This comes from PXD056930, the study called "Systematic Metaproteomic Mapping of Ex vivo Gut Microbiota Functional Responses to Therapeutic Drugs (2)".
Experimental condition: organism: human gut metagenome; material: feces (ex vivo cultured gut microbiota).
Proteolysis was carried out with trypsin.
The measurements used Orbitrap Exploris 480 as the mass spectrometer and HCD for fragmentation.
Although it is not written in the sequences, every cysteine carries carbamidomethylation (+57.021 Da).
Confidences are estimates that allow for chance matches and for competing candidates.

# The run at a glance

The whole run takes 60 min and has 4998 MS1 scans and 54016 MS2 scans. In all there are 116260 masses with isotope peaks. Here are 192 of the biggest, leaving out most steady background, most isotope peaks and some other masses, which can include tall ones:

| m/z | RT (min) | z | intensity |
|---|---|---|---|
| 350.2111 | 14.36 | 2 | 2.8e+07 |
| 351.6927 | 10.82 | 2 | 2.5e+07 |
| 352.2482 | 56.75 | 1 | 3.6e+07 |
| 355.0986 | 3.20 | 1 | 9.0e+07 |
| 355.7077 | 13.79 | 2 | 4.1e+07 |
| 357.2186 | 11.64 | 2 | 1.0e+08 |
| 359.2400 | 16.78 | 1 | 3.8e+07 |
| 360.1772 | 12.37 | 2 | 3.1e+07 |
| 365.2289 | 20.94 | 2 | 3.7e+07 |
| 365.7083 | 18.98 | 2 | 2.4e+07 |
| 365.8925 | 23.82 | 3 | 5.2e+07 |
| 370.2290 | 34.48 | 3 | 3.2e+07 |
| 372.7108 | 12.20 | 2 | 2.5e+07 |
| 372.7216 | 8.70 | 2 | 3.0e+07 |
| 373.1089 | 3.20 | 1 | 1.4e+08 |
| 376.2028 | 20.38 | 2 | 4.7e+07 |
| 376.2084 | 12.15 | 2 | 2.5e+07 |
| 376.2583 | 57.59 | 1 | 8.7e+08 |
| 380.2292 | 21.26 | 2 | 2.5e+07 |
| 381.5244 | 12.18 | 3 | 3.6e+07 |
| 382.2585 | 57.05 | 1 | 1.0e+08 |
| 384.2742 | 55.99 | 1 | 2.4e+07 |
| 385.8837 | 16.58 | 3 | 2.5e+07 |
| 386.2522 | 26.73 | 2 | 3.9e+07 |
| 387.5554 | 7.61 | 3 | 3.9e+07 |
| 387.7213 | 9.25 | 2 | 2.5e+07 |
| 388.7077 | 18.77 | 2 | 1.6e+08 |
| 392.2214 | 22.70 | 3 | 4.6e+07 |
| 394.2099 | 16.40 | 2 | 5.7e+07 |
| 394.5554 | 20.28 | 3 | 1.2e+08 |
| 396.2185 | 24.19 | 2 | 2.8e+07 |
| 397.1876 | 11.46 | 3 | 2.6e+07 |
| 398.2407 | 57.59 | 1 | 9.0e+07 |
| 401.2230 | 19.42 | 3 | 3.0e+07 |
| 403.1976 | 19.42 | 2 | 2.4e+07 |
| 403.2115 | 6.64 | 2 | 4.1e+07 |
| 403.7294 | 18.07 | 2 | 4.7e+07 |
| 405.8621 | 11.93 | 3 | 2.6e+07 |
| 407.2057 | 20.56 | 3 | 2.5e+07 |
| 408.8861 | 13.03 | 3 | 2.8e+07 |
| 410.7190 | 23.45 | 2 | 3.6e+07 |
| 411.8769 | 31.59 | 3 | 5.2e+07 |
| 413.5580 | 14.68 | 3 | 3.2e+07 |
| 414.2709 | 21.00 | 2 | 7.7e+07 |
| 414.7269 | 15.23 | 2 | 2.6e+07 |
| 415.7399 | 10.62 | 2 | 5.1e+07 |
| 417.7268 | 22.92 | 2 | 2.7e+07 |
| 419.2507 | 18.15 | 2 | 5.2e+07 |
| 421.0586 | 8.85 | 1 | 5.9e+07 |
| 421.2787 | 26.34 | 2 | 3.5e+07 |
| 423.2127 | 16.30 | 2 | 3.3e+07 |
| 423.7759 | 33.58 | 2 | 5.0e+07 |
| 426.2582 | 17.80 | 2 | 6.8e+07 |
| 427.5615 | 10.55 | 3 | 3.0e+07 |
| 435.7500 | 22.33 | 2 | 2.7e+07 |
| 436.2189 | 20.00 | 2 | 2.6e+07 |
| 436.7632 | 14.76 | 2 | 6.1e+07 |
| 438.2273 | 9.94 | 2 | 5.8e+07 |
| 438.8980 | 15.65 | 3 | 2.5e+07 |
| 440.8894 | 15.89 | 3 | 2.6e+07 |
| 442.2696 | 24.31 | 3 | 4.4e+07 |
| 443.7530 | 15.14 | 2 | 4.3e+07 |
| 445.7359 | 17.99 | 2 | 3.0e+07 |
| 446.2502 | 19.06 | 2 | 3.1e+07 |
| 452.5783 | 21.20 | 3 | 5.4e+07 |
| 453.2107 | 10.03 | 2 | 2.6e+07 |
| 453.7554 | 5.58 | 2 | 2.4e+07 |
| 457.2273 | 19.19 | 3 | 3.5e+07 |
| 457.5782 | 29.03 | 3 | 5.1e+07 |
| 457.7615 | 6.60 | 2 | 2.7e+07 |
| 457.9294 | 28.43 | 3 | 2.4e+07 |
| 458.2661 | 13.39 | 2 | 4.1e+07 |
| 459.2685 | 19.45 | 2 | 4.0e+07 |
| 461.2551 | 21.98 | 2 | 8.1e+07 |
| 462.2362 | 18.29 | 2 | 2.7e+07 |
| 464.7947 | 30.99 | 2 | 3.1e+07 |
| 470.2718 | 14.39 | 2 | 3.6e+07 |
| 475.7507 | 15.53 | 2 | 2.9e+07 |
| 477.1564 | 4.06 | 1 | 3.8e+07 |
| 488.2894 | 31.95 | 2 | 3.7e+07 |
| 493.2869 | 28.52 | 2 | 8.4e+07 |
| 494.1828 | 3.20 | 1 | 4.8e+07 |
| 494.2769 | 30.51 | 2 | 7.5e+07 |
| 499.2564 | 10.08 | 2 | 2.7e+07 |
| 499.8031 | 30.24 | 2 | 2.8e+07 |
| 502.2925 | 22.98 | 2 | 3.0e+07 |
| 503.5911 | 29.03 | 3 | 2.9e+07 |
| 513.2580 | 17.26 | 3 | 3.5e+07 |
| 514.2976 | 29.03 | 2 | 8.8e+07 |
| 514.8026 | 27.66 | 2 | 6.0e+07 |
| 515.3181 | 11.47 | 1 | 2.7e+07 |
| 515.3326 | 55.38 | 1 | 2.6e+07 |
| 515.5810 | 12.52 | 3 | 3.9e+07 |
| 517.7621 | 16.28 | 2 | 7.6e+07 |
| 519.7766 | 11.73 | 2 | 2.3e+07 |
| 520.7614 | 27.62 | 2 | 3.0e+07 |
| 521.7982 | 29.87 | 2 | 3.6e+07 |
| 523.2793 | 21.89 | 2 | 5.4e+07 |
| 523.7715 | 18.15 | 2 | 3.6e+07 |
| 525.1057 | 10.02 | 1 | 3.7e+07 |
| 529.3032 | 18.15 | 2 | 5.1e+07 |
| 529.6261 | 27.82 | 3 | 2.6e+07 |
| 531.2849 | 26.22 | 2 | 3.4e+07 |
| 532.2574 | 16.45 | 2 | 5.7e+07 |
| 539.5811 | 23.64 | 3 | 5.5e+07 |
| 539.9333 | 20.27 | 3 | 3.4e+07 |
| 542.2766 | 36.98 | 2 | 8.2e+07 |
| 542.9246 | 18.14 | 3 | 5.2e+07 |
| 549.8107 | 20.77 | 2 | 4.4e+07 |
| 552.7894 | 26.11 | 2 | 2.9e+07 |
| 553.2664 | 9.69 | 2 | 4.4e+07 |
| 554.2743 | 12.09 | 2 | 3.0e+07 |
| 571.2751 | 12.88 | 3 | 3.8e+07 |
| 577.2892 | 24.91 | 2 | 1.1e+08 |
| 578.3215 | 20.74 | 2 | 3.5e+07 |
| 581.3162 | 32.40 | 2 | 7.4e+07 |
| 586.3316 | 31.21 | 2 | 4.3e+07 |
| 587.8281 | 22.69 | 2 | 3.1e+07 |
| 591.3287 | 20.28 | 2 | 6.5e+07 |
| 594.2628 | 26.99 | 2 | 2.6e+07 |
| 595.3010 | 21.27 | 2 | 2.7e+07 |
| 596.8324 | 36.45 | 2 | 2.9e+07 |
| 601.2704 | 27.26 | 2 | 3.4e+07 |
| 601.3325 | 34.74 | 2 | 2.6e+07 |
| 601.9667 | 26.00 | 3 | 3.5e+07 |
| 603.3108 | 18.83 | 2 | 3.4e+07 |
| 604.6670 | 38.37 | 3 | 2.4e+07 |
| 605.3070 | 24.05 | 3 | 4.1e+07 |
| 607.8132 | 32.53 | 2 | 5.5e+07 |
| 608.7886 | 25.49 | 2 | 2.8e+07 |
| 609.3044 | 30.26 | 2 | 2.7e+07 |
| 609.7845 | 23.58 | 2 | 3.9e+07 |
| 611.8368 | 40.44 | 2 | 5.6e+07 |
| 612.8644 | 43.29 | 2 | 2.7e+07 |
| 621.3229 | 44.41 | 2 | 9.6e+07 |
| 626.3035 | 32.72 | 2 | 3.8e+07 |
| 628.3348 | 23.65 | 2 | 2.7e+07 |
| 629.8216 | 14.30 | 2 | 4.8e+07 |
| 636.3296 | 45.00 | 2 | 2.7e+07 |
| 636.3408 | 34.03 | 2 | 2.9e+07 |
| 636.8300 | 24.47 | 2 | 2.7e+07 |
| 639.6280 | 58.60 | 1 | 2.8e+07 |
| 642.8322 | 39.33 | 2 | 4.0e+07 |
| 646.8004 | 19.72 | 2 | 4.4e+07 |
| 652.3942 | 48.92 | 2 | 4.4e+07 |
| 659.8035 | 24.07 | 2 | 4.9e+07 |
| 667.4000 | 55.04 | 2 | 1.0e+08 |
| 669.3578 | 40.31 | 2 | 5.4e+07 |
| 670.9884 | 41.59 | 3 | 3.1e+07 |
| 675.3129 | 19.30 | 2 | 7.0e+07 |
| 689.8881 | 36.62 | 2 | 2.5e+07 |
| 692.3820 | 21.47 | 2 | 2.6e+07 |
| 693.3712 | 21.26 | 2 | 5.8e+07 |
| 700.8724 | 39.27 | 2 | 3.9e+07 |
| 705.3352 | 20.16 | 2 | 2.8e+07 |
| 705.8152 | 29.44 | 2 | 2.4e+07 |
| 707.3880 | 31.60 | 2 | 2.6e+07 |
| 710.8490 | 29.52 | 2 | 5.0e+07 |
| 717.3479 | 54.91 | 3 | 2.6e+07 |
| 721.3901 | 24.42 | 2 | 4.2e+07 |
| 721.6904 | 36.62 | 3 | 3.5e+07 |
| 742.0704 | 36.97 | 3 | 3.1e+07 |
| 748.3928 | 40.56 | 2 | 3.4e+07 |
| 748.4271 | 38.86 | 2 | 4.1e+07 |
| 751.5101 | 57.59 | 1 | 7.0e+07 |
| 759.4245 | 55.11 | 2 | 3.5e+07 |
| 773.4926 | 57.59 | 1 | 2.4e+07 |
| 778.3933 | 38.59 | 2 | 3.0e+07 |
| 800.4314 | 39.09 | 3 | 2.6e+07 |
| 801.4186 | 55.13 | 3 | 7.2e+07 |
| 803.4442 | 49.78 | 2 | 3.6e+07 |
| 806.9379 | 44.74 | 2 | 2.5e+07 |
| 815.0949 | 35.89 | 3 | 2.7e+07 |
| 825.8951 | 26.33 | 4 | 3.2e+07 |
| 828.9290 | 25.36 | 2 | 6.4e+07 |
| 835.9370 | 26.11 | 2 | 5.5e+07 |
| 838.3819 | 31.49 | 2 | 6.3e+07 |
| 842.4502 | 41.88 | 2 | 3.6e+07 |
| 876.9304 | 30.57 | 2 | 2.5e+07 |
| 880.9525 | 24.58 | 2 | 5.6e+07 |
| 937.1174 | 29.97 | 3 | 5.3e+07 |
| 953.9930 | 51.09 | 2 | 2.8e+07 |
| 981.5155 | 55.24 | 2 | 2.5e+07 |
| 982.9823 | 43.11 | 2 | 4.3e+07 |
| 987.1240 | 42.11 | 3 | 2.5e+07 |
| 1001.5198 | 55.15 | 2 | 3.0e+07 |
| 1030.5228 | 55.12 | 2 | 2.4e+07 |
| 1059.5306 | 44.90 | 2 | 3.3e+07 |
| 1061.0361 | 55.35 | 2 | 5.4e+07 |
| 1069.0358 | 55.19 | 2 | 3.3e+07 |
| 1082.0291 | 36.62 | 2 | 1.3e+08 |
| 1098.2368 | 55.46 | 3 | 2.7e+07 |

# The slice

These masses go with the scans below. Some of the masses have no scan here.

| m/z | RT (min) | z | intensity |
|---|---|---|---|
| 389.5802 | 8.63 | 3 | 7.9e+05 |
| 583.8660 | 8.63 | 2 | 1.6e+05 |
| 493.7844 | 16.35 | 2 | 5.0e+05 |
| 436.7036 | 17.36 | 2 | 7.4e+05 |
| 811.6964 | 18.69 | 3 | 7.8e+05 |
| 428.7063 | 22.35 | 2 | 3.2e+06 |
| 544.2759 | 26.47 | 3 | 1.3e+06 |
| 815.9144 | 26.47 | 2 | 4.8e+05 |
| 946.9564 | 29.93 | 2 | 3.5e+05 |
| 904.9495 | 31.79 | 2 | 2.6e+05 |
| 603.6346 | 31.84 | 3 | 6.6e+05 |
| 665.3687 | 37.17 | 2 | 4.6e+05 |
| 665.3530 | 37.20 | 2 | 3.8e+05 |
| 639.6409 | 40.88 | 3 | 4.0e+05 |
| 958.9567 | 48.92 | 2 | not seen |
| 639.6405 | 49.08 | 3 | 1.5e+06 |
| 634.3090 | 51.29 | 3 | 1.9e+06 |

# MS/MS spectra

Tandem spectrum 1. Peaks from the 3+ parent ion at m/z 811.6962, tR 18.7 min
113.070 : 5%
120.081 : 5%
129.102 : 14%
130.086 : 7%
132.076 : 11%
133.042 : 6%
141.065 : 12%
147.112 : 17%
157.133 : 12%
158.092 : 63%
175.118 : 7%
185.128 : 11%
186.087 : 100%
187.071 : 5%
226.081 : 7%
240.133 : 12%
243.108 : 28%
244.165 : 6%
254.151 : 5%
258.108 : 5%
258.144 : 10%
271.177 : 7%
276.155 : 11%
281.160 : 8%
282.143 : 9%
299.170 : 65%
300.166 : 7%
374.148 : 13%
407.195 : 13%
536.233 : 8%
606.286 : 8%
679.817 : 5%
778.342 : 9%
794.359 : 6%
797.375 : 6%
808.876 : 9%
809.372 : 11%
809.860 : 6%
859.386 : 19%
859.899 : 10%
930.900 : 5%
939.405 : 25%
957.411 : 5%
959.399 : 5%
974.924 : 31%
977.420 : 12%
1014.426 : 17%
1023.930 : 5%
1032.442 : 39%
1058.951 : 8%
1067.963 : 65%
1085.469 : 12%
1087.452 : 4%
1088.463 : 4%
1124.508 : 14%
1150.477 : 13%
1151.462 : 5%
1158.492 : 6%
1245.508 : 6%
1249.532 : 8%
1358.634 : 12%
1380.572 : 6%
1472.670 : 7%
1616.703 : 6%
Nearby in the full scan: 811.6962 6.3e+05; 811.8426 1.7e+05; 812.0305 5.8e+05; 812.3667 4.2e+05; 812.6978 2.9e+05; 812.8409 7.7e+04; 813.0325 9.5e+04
Fragment assignments: 147.112 = y1+ +K, 276.155 = y2+ +E, 407.195 = y3+ +M, 536.233 = y4+ +E, 977.420 = y8+, 1358.634 = y11+ +PRQ, 679.817 = y11++, 1472.670 = y12+ +N, 1616.703 = y14+ +GS, 808.876 = y14++, 859.386 = y15++ +T, 939.405 = y16++ +C, 974.924 = y17++ +A, 1032.442 = y18++ +D, 1067.963 = y19++ +A, 1124.508 = y20++ +I, 186.087 = b2+ +NA, 299.170 = b3+ +I, 129.102 = y1-H2O+, 130.086 = y1-NH3+, 258.144 = y2-H2O+, 959.399 = y8-H2O+, 1087.452 = y9-H2O+, 1088.463 = y9-NH3+, 930.900 = y16-NH3++, 1023.930 = y18-NH3++, 1058.951 = y19-H2O++, 281.160 = b3-H2O+, 282.143 = b3-NH3+, 158.092 = a2+, 271.177 = a3+, 157.133 = internal AI-CO, 185.128 = internal AI, 187.071 = internal AD, 258.108 = internal QE, 133.042 = Imm-C(cam), 809.372 = y14++ M+1
Peptide call: NAIADACTGSNPRQPSQEEMEK, firm, 99%
Apparently also in the isolation window: NQMVDEQGDGLCEK [z=2] - 243.108 = b2+, 374.148 = b3+, 606.286 = y5+, 778.342 = y7+, 1249.532 = y11+, 1380.572 = y12+

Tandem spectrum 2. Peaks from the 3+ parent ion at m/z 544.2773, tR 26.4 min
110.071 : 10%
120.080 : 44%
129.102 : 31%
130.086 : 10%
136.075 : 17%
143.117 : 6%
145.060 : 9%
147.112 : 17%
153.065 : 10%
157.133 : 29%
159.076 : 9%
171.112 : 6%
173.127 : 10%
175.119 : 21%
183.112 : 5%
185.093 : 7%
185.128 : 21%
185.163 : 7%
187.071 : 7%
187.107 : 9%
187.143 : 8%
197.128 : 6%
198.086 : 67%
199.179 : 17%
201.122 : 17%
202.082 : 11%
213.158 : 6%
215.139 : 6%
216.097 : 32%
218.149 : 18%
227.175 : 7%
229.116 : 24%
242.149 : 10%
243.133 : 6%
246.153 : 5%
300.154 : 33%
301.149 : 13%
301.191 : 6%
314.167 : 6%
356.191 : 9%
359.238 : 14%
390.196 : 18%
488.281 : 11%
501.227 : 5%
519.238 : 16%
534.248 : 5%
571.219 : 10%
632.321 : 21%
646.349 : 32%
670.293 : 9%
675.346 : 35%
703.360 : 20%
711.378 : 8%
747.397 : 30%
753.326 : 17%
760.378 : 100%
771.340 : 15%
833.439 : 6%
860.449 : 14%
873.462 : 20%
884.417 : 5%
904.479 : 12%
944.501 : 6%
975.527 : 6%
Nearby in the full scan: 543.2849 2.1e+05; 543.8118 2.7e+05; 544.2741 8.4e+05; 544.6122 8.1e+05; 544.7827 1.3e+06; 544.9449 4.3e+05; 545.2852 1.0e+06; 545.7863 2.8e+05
Fragment assignments: 175.119 = y1+ +R, 246.153 = y2+ +A, 359.238 = y3+ +I, 488.281 = y4+ +E, 646.349 = y6+ +TG, 747.397 = y7+ +T, 571.219 = b5+, 670.293 = b6+ +V, 771.340 = b7+ +T, 884.417 = b8+ +L, 944.501 = y9-NH3+, 753.326 = b7-H2O+, 300.154 = internal GEI, 314.167 = internal EIA, 110.071 = Imm-H, 120.080 = Imm-F
Peptide call: FGNHDVTLTTGEIAR, firm, 99%

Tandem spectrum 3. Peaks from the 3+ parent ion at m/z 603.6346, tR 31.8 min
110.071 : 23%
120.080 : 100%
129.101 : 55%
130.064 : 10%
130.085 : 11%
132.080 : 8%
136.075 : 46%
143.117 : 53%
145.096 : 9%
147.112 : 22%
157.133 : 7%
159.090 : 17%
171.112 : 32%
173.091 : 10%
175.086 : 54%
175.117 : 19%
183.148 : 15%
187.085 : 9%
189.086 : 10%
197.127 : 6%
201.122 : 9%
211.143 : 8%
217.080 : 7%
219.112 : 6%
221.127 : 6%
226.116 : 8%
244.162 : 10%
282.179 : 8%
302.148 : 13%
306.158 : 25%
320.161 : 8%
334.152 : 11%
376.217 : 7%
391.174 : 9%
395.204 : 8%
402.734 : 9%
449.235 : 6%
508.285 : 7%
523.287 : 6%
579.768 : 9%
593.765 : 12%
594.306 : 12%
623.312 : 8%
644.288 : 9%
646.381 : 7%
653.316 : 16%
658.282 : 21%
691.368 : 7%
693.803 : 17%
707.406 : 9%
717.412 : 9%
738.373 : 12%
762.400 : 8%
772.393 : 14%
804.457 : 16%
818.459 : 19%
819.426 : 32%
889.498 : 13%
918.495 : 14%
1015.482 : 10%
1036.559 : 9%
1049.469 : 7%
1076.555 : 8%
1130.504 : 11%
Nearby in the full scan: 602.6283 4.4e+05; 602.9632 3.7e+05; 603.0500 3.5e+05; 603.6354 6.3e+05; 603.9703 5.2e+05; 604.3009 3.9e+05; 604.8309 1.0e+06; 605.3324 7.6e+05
Fragment assignments: 147.112 = y1+ +K, 449.235 = y4+ +NST, 691.368 = y6+ +NK, 762.400 = y7+ +A, 819.426 = y8+ +G, 918.495 = y9+ +V, 1076.555 = y11+ +GT, 653.316 = y14++ +GGD, 738.373 = y16++ +GL, 334.152 = b2+ +FW, 391.174 = b3+ +G, 129.101 = y1-H2O+, 130.085 = y1-NH3+, 306.158 = a2+, 120.080 = Imm-F, 159.090 = Imm-W
Peptide call: FWGLGGDGTVGANKNSTK, firm, 99%

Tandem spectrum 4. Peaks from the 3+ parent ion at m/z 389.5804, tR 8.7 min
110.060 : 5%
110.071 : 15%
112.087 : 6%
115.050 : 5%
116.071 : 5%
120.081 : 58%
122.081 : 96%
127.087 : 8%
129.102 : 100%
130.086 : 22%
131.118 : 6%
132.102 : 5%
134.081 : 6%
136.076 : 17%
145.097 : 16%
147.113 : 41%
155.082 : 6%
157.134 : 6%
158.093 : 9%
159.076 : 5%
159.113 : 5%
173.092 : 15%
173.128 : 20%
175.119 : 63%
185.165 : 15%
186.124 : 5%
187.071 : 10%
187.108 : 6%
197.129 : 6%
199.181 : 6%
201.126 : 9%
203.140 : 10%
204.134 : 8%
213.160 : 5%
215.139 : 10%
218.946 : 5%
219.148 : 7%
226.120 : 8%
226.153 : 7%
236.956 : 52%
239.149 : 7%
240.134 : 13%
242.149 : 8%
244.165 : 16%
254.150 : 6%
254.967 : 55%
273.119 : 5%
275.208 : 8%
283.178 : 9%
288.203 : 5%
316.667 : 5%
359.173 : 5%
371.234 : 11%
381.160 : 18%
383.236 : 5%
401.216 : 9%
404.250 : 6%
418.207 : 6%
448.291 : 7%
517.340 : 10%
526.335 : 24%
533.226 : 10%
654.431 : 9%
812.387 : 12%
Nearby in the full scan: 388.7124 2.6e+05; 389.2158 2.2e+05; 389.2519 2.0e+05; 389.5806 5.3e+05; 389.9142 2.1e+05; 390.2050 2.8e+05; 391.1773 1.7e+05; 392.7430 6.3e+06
Fragment assignments: 147.113 = y1+ +K, 244.165 = y2+ +P, 526.335 = y5+ +PGK, 654.431 = y6+ +K, 448.291 = y8++ +LQ, 173.092 = b2+ +AT, 129.102 = y1-H2O+, 130.086 = y1-NH3+, 226.153 = y2-H2O+, 383.236 = y7-NH3++, 155.082 = b2-H2O+, 254.150 = b3-H2O+, 145.097 = a2+
Peptide call: ATVLQKPGKPK, firm, 99%

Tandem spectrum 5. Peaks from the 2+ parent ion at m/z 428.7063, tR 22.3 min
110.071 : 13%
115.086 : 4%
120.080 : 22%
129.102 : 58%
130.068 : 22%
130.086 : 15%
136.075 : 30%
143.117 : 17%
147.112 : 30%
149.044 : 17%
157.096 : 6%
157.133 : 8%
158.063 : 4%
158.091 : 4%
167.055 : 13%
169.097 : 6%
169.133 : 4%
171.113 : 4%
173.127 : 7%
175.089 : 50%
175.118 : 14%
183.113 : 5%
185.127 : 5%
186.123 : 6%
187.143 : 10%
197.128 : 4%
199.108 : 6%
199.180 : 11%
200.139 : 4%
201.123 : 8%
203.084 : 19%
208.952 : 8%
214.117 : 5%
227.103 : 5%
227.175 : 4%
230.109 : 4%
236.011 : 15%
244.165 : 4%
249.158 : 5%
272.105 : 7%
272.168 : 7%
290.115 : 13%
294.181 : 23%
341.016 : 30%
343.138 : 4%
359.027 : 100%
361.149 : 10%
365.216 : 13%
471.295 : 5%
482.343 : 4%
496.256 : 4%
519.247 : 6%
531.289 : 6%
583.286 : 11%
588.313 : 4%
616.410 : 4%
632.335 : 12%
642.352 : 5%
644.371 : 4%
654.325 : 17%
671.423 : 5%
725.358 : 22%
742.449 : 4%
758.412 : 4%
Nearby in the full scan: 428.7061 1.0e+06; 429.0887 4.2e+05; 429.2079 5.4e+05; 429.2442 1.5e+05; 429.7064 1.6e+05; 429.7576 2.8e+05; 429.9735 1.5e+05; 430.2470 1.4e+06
Fragment assignments: 147.112 = y1+ +K, 294.181 = y2+ +F, 365.216 = y3+ +A, 496.256 = y4+ +M, 583.286 = y5+ +S, 654.325 = y6+ +A, 725.358 = y7+ +A, 203.084 = b2+ +MA, 361.149 = b4+ +AS, 129.102 = y1-H2O+, 130.086 = y1-NH3+, 343.138 = b4-H2O+, 175.089 = a2+, 272.105 = internal ASM-H2O, 290.115 = internal ASM, 120.080 = Imm-F
Peptide call: MAASMAFK, firm, 99%

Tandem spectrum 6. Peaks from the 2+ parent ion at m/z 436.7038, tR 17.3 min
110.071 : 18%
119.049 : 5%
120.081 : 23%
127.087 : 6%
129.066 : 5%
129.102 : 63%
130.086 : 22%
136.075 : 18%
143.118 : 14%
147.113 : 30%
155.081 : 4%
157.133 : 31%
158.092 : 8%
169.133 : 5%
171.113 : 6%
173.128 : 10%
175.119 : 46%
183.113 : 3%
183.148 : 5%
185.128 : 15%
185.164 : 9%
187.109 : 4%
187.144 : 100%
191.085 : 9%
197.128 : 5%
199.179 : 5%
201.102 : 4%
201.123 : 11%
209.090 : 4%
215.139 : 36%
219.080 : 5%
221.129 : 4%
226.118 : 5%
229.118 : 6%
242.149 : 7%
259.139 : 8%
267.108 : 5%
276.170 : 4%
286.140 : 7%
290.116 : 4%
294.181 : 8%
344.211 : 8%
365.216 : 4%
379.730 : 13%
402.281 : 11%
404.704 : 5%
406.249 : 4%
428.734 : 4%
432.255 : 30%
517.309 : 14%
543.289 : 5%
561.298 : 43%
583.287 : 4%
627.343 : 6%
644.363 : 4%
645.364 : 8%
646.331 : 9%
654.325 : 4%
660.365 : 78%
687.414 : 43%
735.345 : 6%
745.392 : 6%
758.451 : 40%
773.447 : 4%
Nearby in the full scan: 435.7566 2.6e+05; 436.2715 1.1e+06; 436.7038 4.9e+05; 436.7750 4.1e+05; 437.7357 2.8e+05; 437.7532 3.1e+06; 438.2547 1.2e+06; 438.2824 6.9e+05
Against scan 5, this peptide measures about 16.00 Da heavier. The peaks in common include that scan's y1+, y2+, y3+, y5+ and y6+. Moved by the same mass: that scan's b2+ to 219.080.
Fragment assignments: 147.113 = y1+ +K, 294.181 = y2+ +F, 365.216 = y3+ +A, 583.287 = y5+ +SM, 654.325 = y6+ +A, 219.080 = b2+ +M[+15.9949]A, 290.116 = b3+ +A, 129.102 = y1-H2O+, 130.086 = y1-NH3+, 276.170 = y2-H2O+, 155.081 = b2-CH4SO+, 226.118 = b3-CH4SO+, 191.085 = a2+, 404.704 = precursor-CH4SO++, 120.081 = Imm-F
Peptide call: M[+15.9949]AASMAFK, good, 90%

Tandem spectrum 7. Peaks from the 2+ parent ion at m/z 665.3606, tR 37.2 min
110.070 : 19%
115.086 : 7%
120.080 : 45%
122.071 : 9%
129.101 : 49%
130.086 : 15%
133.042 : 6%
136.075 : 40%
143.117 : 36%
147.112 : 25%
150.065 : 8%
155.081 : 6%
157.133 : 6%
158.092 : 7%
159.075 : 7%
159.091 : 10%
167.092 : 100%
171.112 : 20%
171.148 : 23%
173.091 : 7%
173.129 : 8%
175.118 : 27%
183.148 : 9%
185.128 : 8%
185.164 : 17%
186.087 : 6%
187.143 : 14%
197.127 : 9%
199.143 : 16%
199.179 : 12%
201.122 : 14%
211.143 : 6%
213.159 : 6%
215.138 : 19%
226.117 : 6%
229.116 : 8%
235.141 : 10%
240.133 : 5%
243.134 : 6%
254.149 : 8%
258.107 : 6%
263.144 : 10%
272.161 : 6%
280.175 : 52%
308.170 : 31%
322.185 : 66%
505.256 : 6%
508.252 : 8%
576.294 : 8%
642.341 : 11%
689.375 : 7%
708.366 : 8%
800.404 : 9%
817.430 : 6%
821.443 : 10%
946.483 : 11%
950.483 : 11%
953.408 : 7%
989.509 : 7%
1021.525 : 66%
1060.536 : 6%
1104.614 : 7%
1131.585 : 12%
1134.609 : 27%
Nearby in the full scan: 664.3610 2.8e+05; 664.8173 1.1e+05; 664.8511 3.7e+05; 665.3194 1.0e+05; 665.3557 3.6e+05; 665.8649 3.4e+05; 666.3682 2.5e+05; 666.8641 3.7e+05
Fragment assignments: 147.112 = y1+ +K, 989.509 = y9+, 1060.536 = y10+ +A, 1131.585 = y11+ +A, 199.143 = b2+ +VV, 129.101 = y1-H2O+, 130.086 = y1-NH3+, 201.122 = y2-NH3+, 272.161 = y3-NH3+, 642.341 = y6-H2O+, 171.148 = a2+
Peptide call: VVAADTLEELAAK, good, 90%

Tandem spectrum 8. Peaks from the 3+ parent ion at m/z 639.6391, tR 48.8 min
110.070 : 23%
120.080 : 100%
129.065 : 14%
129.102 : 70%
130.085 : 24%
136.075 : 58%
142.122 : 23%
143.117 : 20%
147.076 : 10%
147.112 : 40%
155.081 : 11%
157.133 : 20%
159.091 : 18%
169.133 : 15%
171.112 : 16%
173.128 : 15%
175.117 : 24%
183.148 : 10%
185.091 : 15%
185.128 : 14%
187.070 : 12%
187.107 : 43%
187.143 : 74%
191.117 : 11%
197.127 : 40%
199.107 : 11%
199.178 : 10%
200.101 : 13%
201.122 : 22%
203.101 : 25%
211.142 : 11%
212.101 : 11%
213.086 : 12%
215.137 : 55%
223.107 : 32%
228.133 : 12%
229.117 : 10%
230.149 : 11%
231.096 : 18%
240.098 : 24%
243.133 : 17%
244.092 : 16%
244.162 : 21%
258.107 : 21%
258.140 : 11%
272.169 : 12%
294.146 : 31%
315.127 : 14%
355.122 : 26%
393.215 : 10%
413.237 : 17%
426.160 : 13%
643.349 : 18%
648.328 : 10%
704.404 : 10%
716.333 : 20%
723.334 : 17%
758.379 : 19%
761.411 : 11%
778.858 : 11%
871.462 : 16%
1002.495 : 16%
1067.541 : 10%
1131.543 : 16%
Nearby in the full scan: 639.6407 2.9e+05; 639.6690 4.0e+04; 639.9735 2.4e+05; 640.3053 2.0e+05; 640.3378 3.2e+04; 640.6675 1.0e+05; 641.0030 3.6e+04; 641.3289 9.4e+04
Fragment assignments: 147.112 = y1+ +K, 294.146 = y2+ +M[+15.9949], 393.215 = y3+ +V, 643.349 = y5+ +HL, 758.379 = y6+ +D, 871.462 = y7+ +I, 1002.495 = y8+ +M, 1131.543 = y9+ +E, 723.334 = y12++ +DAQ, 215.137 = b2+ +IT, 129.102 = y1-H2O+, 130.085 = y1-NH3+, 230.149 = y2-CH4SO+, 1067.541 = y9-CH4SO+, 778.858 = y13-NH3++, 197.127 = b2-H2O+, 187.143 = a2+, 315.127 = internal QDA, 110.070 = Imm-H
Peptide call: ITEQDAQEMIDHLVM[+15.9949]K, firm, 99%

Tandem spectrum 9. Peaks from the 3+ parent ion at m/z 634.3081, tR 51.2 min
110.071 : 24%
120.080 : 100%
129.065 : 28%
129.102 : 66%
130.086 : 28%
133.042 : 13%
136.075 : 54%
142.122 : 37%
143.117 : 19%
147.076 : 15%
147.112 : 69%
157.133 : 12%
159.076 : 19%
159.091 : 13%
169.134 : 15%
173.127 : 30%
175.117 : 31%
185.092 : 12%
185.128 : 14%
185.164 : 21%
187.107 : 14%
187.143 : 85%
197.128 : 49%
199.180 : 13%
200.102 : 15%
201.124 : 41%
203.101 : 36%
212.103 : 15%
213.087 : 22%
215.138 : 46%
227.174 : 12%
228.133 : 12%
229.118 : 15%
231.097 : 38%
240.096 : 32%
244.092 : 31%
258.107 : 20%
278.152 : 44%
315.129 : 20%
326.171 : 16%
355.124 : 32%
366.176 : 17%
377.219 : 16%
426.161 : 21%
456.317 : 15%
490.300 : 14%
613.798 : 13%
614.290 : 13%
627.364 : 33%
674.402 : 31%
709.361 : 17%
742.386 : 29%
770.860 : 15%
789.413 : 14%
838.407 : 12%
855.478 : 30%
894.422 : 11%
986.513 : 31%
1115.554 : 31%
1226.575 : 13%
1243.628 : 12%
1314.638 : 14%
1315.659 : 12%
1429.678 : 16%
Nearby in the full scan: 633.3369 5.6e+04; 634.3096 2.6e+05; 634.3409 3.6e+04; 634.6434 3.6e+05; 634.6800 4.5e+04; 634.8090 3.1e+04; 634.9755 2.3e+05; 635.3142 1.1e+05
Relative to scan 8, the neutral mass is about 15.99 Da lighter. The peaks in common include that scan's b2+ and y1+. Moved by the same mass: that scan's y2+ to 278.152, y3+ to 377.219, y5+ to 627.364, y6+ to 742.386, y7+ to 855.478.
Fragment assignments: 147.112 = y1+ +K, 278.152 = y2+ +M, 377.219 = y3+ +V, 490.300 = y4+ +L, 627.364 = y5+ +H, 742.386 = y6+ +D, 855.478 = y7+ +I, 986.513 = y8+ +M, 1115.554 = y9+ +E, 1243.628 = y10+ +Q, 1314.638 = y11+ +A, 1429.678 = y12+ +D, 894.422 = y15++ +TEQ, 215.138 = b2+ +IT, 129.102 = y1-H2O+, 130.086 = y1-NH3+, 1226.575 = y10-NH3+, 613.798 = y10-NH3++, 770.860 = y13-NH3++, 197.128 = b2-H2O+, 326.171 = b3-H2O+, 187.143 = a2+, 315.129 = internal QDA, 366.176 = internal IDH, 110.071 = Imm-H
Peptide call: ITEQDAQEMIDHLVMK, firm, 99%

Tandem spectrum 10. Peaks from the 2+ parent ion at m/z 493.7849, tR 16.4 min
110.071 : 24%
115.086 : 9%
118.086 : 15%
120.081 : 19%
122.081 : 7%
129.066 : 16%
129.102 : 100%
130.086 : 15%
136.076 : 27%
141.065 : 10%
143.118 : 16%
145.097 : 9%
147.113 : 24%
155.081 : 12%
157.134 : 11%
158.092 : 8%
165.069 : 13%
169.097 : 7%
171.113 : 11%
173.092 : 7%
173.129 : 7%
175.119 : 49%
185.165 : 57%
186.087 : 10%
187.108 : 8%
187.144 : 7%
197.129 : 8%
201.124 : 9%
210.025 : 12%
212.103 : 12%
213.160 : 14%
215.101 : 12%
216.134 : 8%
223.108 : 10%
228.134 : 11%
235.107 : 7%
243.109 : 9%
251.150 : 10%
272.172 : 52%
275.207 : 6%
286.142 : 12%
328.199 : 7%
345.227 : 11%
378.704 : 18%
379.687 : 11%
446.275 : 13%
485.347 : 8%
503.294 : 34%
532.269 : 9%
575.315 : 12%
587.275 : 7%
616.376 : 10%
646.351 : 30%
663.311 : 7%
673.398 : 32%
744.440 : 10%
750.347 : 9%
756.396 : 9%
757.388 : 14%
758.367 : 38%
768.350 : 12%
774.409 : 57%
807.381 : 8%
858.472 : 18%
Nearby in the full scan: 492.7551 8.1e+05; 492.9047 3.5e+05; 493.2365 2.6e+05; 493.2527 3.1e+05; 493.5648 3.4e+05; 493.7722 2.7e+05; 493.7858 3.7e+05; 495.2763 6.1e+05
Fragment assignments: 175.119 = y1+ +R, 345.227 = y3+ +GI, 446.275 = y4+ +T, 575.315 = y5+ +E, 646.351 = y6+ +A, 774.409 = y7+ +Q, 213.160 = b2+ +LV, 158.092 = y1-NH3+, 328.199 = y3-NH3+, 756.396 = y7-H2O+, 757.388 = y7-NH3+, 378.704 = y7-H2O++, 185.165 = a2+
Peptide call: LVQAETGIR, good, 95%

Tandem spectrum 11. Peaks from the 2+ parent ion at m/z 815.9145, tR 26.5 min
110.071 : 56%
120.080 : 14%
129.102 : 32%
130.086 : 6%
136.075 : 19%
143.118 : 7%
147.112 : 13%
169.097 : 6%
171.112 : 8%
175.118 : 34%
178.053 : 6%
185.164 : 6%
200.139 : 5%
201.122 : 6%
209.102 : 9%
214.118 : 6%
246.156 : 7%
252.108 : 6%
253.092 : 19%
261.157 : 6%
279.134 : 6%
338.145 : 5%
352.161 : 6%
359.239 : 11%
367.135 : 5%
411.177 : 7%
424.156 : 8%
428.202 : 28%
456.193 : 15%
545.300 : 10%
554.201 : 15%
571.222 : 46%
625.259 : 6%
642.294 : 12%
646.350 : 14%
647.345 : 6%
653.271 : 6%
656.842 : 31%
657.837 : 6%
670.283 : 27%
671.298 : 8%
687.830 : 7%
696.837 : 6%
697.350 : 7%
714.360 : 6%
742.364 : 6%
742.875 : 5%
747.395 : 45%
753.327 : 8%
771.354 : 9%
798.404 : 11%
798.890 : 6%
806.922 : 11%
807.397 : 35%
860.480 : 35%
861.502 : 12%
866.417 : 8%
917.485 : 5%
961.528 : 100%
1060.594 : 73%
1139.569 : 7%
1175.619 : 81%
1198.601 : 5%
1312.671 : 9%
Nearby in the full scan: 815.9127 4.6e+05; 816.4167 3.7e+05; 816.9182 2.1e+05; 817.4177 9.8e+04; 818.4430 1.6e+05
The same neutral mass as scan 2, at another charge and at about the same time. Recurring here: scan 2's b5+, b6+, y1+, y2+, y3+, y6+ and y7+.
Fragment assignments: 175.118 = y1+ +R, 246.156 = y2+ +A, 359.239 = y3+ +I, 545.300 = y5+ +GE, 646.350 = y6+ +T, 747.395 = y7+ +T, 860.480 = y8+ +L, 961.528 = y9+ +T, 1060.594 = y10+ +V, 1175.619 = y11+ +D, 1312.671 = y12+ +H, 656.842 = y12++, 742.364 = y14++ +GN, 456.193 = b4+, 571.222 = b5+ +D, 670.283 = b6+ +V, 554.201 = b5-NH3+, 653.271 = b6-NH3+, 753.327 = b7-H2O+, 866.417 = b8-H2O+, 428.202 = a4+, 642.294 = a6+, 807.397 = precursor-NH3++, 201.122 = internal VT, 252.108 = internal NH, 253.092 = internal HD, 352.161 = internal HDV, 367.135 = internal NHD, 424.156 = internal GNHD, 110.071 = Imm-H, 120.080 = Imm-F
Peptide call: FGNHDVTLTTGEIAR, firm, 99%

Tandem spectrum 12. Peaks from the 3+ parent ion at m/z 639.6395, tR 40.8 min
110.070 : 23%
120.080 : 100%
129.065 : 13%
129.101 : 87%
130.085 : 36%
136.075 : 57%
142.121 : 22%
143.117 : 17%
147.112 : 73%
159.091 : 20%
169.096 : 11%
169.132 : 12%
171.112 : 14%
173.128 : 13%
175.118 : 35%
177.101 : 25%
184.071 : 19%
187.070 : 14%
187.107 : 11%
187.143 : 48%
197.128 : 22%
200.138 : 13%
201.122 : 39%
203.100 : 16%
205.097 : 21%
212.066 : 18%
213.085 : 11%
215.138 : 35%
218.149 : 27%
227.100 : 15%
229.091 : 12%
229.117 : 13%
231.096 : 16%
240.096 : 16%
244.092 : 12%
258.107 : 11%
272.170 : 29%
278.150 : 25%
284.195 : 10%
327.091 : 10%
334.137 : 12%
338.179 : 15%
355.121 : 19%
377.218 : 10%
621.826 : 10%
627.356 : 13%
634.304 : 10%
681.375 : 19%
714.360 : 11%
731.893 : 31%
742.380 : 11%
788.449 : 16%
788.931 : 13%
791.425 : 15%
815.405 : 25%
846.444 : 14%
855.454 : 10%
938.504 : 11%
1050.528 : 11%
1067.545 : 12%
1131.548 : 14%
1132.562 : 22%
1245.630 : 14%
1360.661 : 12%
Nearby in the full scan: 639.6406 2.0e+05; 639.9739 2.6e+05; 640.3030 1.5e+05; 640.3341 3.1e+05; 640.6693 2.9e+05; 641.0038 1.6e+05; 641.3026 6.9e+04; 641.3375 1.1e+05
Same precursor as scan 8, but 8 min earlier. A modification may sit on another residue here, which would move the fragments between the two sites. Shared peaks include that scan's b2+, y1+ and y9+.
Fragment assignments: 147.112 = y1+ +K, 278.150 = y2+ +M, 377.218 = y3+ +V, 627.356 = y5+ +HL, 742.380 = y6+ +D, 855.454 = y7+ +I, 1131.548 = y9+ +EM[+15.9949], 215.138 = b2+ +IT, 129.101 = y1-H2O+, 130.085 = y1-NH3+, 938.504 = y8-CH4SO+, 1067.545 = y9-CH4SO+, 197.128 = b2-H2O+, 187.143 = a2+, 110.070 = Imm-H
Peptide call: ITEQDAQEM[+15.9949]IDHLVMK, good, 90%

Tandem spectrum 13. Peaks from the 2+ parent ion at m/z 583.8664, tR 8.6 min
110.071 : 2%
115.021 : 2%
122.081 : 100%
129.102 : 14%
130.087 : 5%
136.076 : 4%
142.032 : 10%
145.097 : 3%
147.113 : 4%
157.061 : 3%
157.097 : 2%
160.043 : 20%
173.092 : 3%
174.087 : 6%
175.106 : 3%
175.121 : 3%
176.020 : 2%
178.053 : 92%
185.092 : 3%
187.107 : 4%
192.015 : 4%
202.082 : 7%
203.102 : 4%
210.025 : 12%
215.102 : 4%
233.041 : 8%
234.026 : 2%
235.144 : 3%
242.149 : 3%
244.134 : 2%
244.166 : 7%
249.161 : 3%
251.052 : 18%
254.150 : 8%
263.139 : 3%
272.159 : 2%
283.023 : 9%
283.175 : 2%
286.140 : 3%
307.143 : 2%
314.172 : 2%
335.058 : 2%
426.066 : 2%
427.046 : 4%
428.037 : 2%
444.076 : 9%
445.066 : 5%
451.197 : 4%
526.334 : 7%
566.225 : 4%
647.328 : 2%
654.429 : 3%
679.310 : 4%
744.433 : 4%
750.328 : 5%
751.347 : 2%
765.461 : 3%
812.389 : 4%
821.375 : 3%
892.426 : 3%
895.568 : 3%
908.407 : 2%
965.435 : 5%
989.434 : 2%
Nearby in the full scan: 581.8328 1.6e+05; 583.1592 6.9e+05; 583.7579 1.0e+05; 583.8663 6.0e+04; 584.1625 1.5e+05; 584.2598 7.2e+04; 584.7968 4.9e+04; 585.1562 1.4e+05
Same neutral mass as scan 4, at another charge and at about the same time. Recurring here: that scan's b2+, y1+, y2+, y5+ and y6+.
Fragment assignments: 147.113 = y1+ +K, 244.166 = y2+ +P, 526.334 = y5+ +PGK, 654.429 = y6+ +K, 895.568 = y8+ +LQ, 173.092 = b2+ +AT, 272.159 = b3+ +V, 129.102 = y1-H2O+, 130.087 = y1-NH3+, 765.461 = y7-NH3+, 254.150 = b3-H2O+, 145.097 = a2+
Peptide call: ATVLQKPGKPK, good, 90%

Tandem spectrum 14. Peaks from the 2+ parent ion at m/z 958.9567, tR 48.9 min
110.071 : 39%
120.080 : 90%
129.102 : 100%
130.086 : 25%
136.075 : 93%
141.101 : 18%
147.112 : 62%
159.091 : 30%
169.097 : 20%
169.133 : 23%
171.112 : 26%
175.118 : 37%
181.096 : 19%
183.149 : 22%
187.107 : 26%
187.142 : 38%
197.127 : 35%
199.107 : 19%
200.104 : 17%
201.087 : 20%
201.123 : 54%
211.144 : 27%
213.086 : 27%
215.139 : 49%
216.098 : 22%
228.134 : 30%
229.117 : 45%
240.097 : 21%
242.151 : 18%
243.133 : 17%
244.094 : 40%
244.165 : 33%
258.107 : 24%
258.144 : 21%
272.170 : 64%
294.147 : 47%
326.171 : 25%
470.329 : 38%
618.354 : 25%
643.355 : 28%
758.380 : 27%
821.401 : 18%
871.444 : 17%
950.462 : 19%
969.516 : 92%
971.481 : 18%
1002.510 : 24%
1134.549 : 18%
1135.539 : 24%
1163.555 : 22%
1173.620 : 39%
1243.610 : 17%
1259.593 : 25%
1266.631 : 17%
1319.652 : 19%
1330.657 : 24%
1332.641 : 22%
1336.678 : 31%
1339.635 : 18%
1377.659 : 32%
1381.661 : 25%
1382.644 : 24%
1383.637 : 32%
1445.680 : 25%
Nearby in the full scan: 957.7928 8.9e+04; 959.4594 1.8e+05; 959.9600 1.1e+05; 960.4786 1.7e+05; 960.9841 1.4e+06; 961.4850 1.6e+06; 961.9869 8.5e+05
The same neutral mass as scan 8, in a different charge state and at about the same time. Recurring here: that scan's b2+, y1+, y2+, y5+, y6+ and y8+.
Fragment assignments: 147.112 = y1+ +K, 294.147 = y2+ +M[+15.9949], 643.355 = y5+ +HLV, 758.380 = y6+ +D, 1002.510 = y8+ +MI, 1259.593 = y10+ +QE, 1330.657 = y11+ +A, 1445.680 = y12+ +D, 215.139 = b2+ +IT, 129.102 = y1-H2O+, 130.086 = y1-NH3+, 197.127 = b2-H2O+, 326.171 = b3-H2O+, 187.142 = a2+, 950.462 = precursor-NH3++, 110.071 = Imm-H
Peptide call: ITEQDAQEMIDHLVM[+15.9949]K, firm, 99%

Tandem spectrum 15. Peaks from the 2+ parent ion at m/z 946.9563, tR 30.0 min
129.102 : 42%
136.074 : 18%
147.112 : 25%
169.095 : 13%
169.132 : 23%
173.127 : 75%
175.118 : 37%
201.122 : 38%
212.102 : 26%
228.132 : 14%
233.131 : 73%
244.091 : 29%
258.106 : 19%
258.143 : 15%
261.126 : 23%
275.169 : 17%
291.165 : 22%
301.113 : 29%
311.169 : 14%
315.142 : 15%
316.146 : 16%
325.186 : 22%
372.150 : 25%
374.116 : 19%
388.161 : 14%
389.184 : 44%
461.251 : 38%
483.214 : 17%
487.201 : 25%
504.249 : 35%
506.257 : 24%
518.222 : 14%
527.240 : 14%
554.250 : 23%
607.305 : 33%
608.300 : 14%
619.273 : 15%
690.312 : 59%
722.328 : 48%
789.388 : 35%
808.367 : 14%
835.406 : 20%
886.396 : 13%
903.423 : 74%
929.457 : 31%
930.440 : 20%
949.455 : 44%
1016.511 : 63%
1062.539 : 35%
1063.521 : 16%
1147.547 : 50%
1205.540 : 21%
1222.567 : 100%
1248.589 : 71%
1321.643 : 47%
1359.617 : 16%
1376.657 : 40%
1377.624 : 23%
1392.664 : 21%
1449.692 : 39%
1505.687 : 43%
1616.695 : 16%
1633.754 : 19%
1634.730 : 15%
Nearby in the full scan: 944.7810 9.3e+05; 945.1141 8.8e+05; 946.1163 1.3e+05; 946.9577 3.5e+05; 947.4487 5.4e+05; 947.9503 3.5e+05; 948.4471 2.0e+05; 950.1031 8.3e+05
Fragment assignments: 147.112 = y1+ +K, 291.165 = y3+ +SG, 506.257 = y5+ +SQ, 607.305 = y6+ +T, 722.328 = y7+ +D, 835.406 = y8+ +I, 949.455 = y9+ +N, 1062.539 = y10+ +L, 1222.567 = y11+ +C, 1321.643 = y12+ +V, 1392.664 = y13+ +A, 1449.692 = y14+ +G, 789.388 = y15++ +Q, 903.423 = y17++ +ID, 201.122 = b2+ +SI, 316.146 = b3+ +D, 129.102 = y1-H2O+, 1205.540 = y11-NH3+, 483.214 = b5-H2O+, 554.250 = b6-H2O+, 173.127 = a2+, 228.132 = internal GAV, 301.113 = internal DQG, 372.150 = internal DQGA, 388.161 = internal CLN
Peptide call: SIDQGAVCLNIDTSQSGK, firm, 99%
Apparently also in the isolation window: M[+15.9949]IQEQTMLNVADNSGAR [z=2] - 175.118 = y1+, 261.126 = b2+, 389.184 = b3+, 504.249 = y5+, 518.222 = b4+, 619.273 = y6+, 690.312 = y7+, 1016.511 = y10+, 1147.547 = y11+, 1248.589 = y12+, 1376.657 = y13+, 1505.687 = y14+, 1633.754 = y15+

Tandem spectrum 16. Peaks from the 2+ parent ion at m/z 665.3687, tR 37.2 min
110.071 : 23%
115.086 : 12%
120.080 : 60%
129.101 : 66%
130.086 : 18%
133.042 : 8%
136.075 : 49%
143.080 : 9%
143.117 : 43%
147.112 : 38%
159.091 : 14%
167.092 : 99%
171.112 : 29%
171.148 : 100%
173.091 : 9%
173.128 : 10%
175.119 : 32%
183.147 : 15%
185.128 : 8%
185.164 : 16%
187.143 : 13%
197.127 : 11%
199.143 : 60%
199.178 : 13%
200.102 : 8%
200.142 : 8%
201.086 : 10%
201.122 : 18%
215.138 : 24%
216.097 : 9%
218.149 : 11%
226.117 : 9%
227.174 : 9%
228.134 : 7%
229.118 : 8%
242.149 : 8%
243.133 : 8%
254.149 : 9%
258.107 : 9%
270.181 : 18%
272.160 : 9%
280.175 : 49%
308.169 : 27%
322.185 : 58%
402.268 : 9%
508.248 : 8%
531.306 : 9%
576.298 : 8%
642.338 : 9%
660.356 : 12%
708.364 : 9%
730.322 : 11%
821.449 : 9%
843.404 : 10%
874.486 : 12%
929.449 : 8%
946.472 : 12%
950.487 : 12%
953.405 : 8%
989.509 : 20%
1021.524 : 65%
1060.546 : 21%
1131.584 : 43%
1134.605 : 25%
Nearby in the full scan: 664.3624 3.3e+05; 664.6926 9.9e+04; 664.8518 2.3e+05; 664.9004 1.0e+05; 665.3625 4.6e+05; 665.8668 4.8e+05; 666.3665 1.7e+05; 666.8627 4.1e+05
Same precursor as scan 7 and at about the same time. The peaks in common include scan 7's b2+, y1+, y9+, y10+ and y11+.
Fragment assignments: 147.112 = y1+ +K, 218.149 = y2+ +A, 402.268 = y4+ +LA, 531.306 = y5+ +E, 660.356 = y6+ +E, 874.486 = y8+ +TL, 989.509 = y9+ +D, 1060.546 = y10+ +A, 1131.584 = y11+ +A, 199.143 = b2+ +VV, 270.181 = b3+ +A, 129.101 = y1-H2O+, 130.086 = y1-NH3+, 201.122 = y2-NH3+, 272.160 = y3-NH3+, 642.338 = y6-H2O+, 171.148 = a2+, 242.149 = internal VAA, 258.107 = internal AAD
Peptide call: VVAADTLEELAAK, firm, 99%

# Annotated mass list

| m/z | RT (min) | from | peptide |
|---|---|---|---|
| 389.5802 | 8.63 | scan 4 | ATVLQKPGKPK |
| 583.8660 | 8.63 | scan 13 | ATVLQKPGKPK |
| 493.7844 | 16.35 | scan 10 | LVQAETGIR |
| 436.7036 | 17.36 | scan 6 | M[+15.9949]AASMAFK |
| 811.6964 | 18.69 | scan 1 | NAIADACTGSNPRQPSQEEMEK |
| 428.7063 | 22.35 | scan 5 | MAASMAFK |
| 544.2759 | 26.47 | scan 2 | FGNHDVTLTTGEIAR |
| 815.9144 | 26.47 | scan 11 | FGNHDVTLTTGEIAR |
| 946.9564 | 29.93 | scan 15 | SIDQGAVCLNIDTSQSGK |
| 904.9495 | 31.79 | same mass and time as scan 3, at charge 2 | FWGLGGDGTVGANKNSTK |
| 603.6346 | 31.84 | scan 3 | FWGLGGDGTVGANKNSTK |
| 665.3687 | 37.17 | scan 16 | VVAADTLEELAAK |
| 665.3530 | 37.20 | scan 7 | VVAADTLEELAAK |
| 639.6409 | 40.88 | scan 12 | ITEQDAQEM[+15.9949]IDHLVMK |
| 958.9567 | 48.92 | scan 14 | ITEQDAQEMIDHLVM[+15.9949]K |
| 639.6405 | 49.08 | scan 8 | ITEQDAQEMIDHLVM[+15.9949]K |
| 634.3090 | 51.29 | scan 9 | ITEQDAQEMIDHLVMK |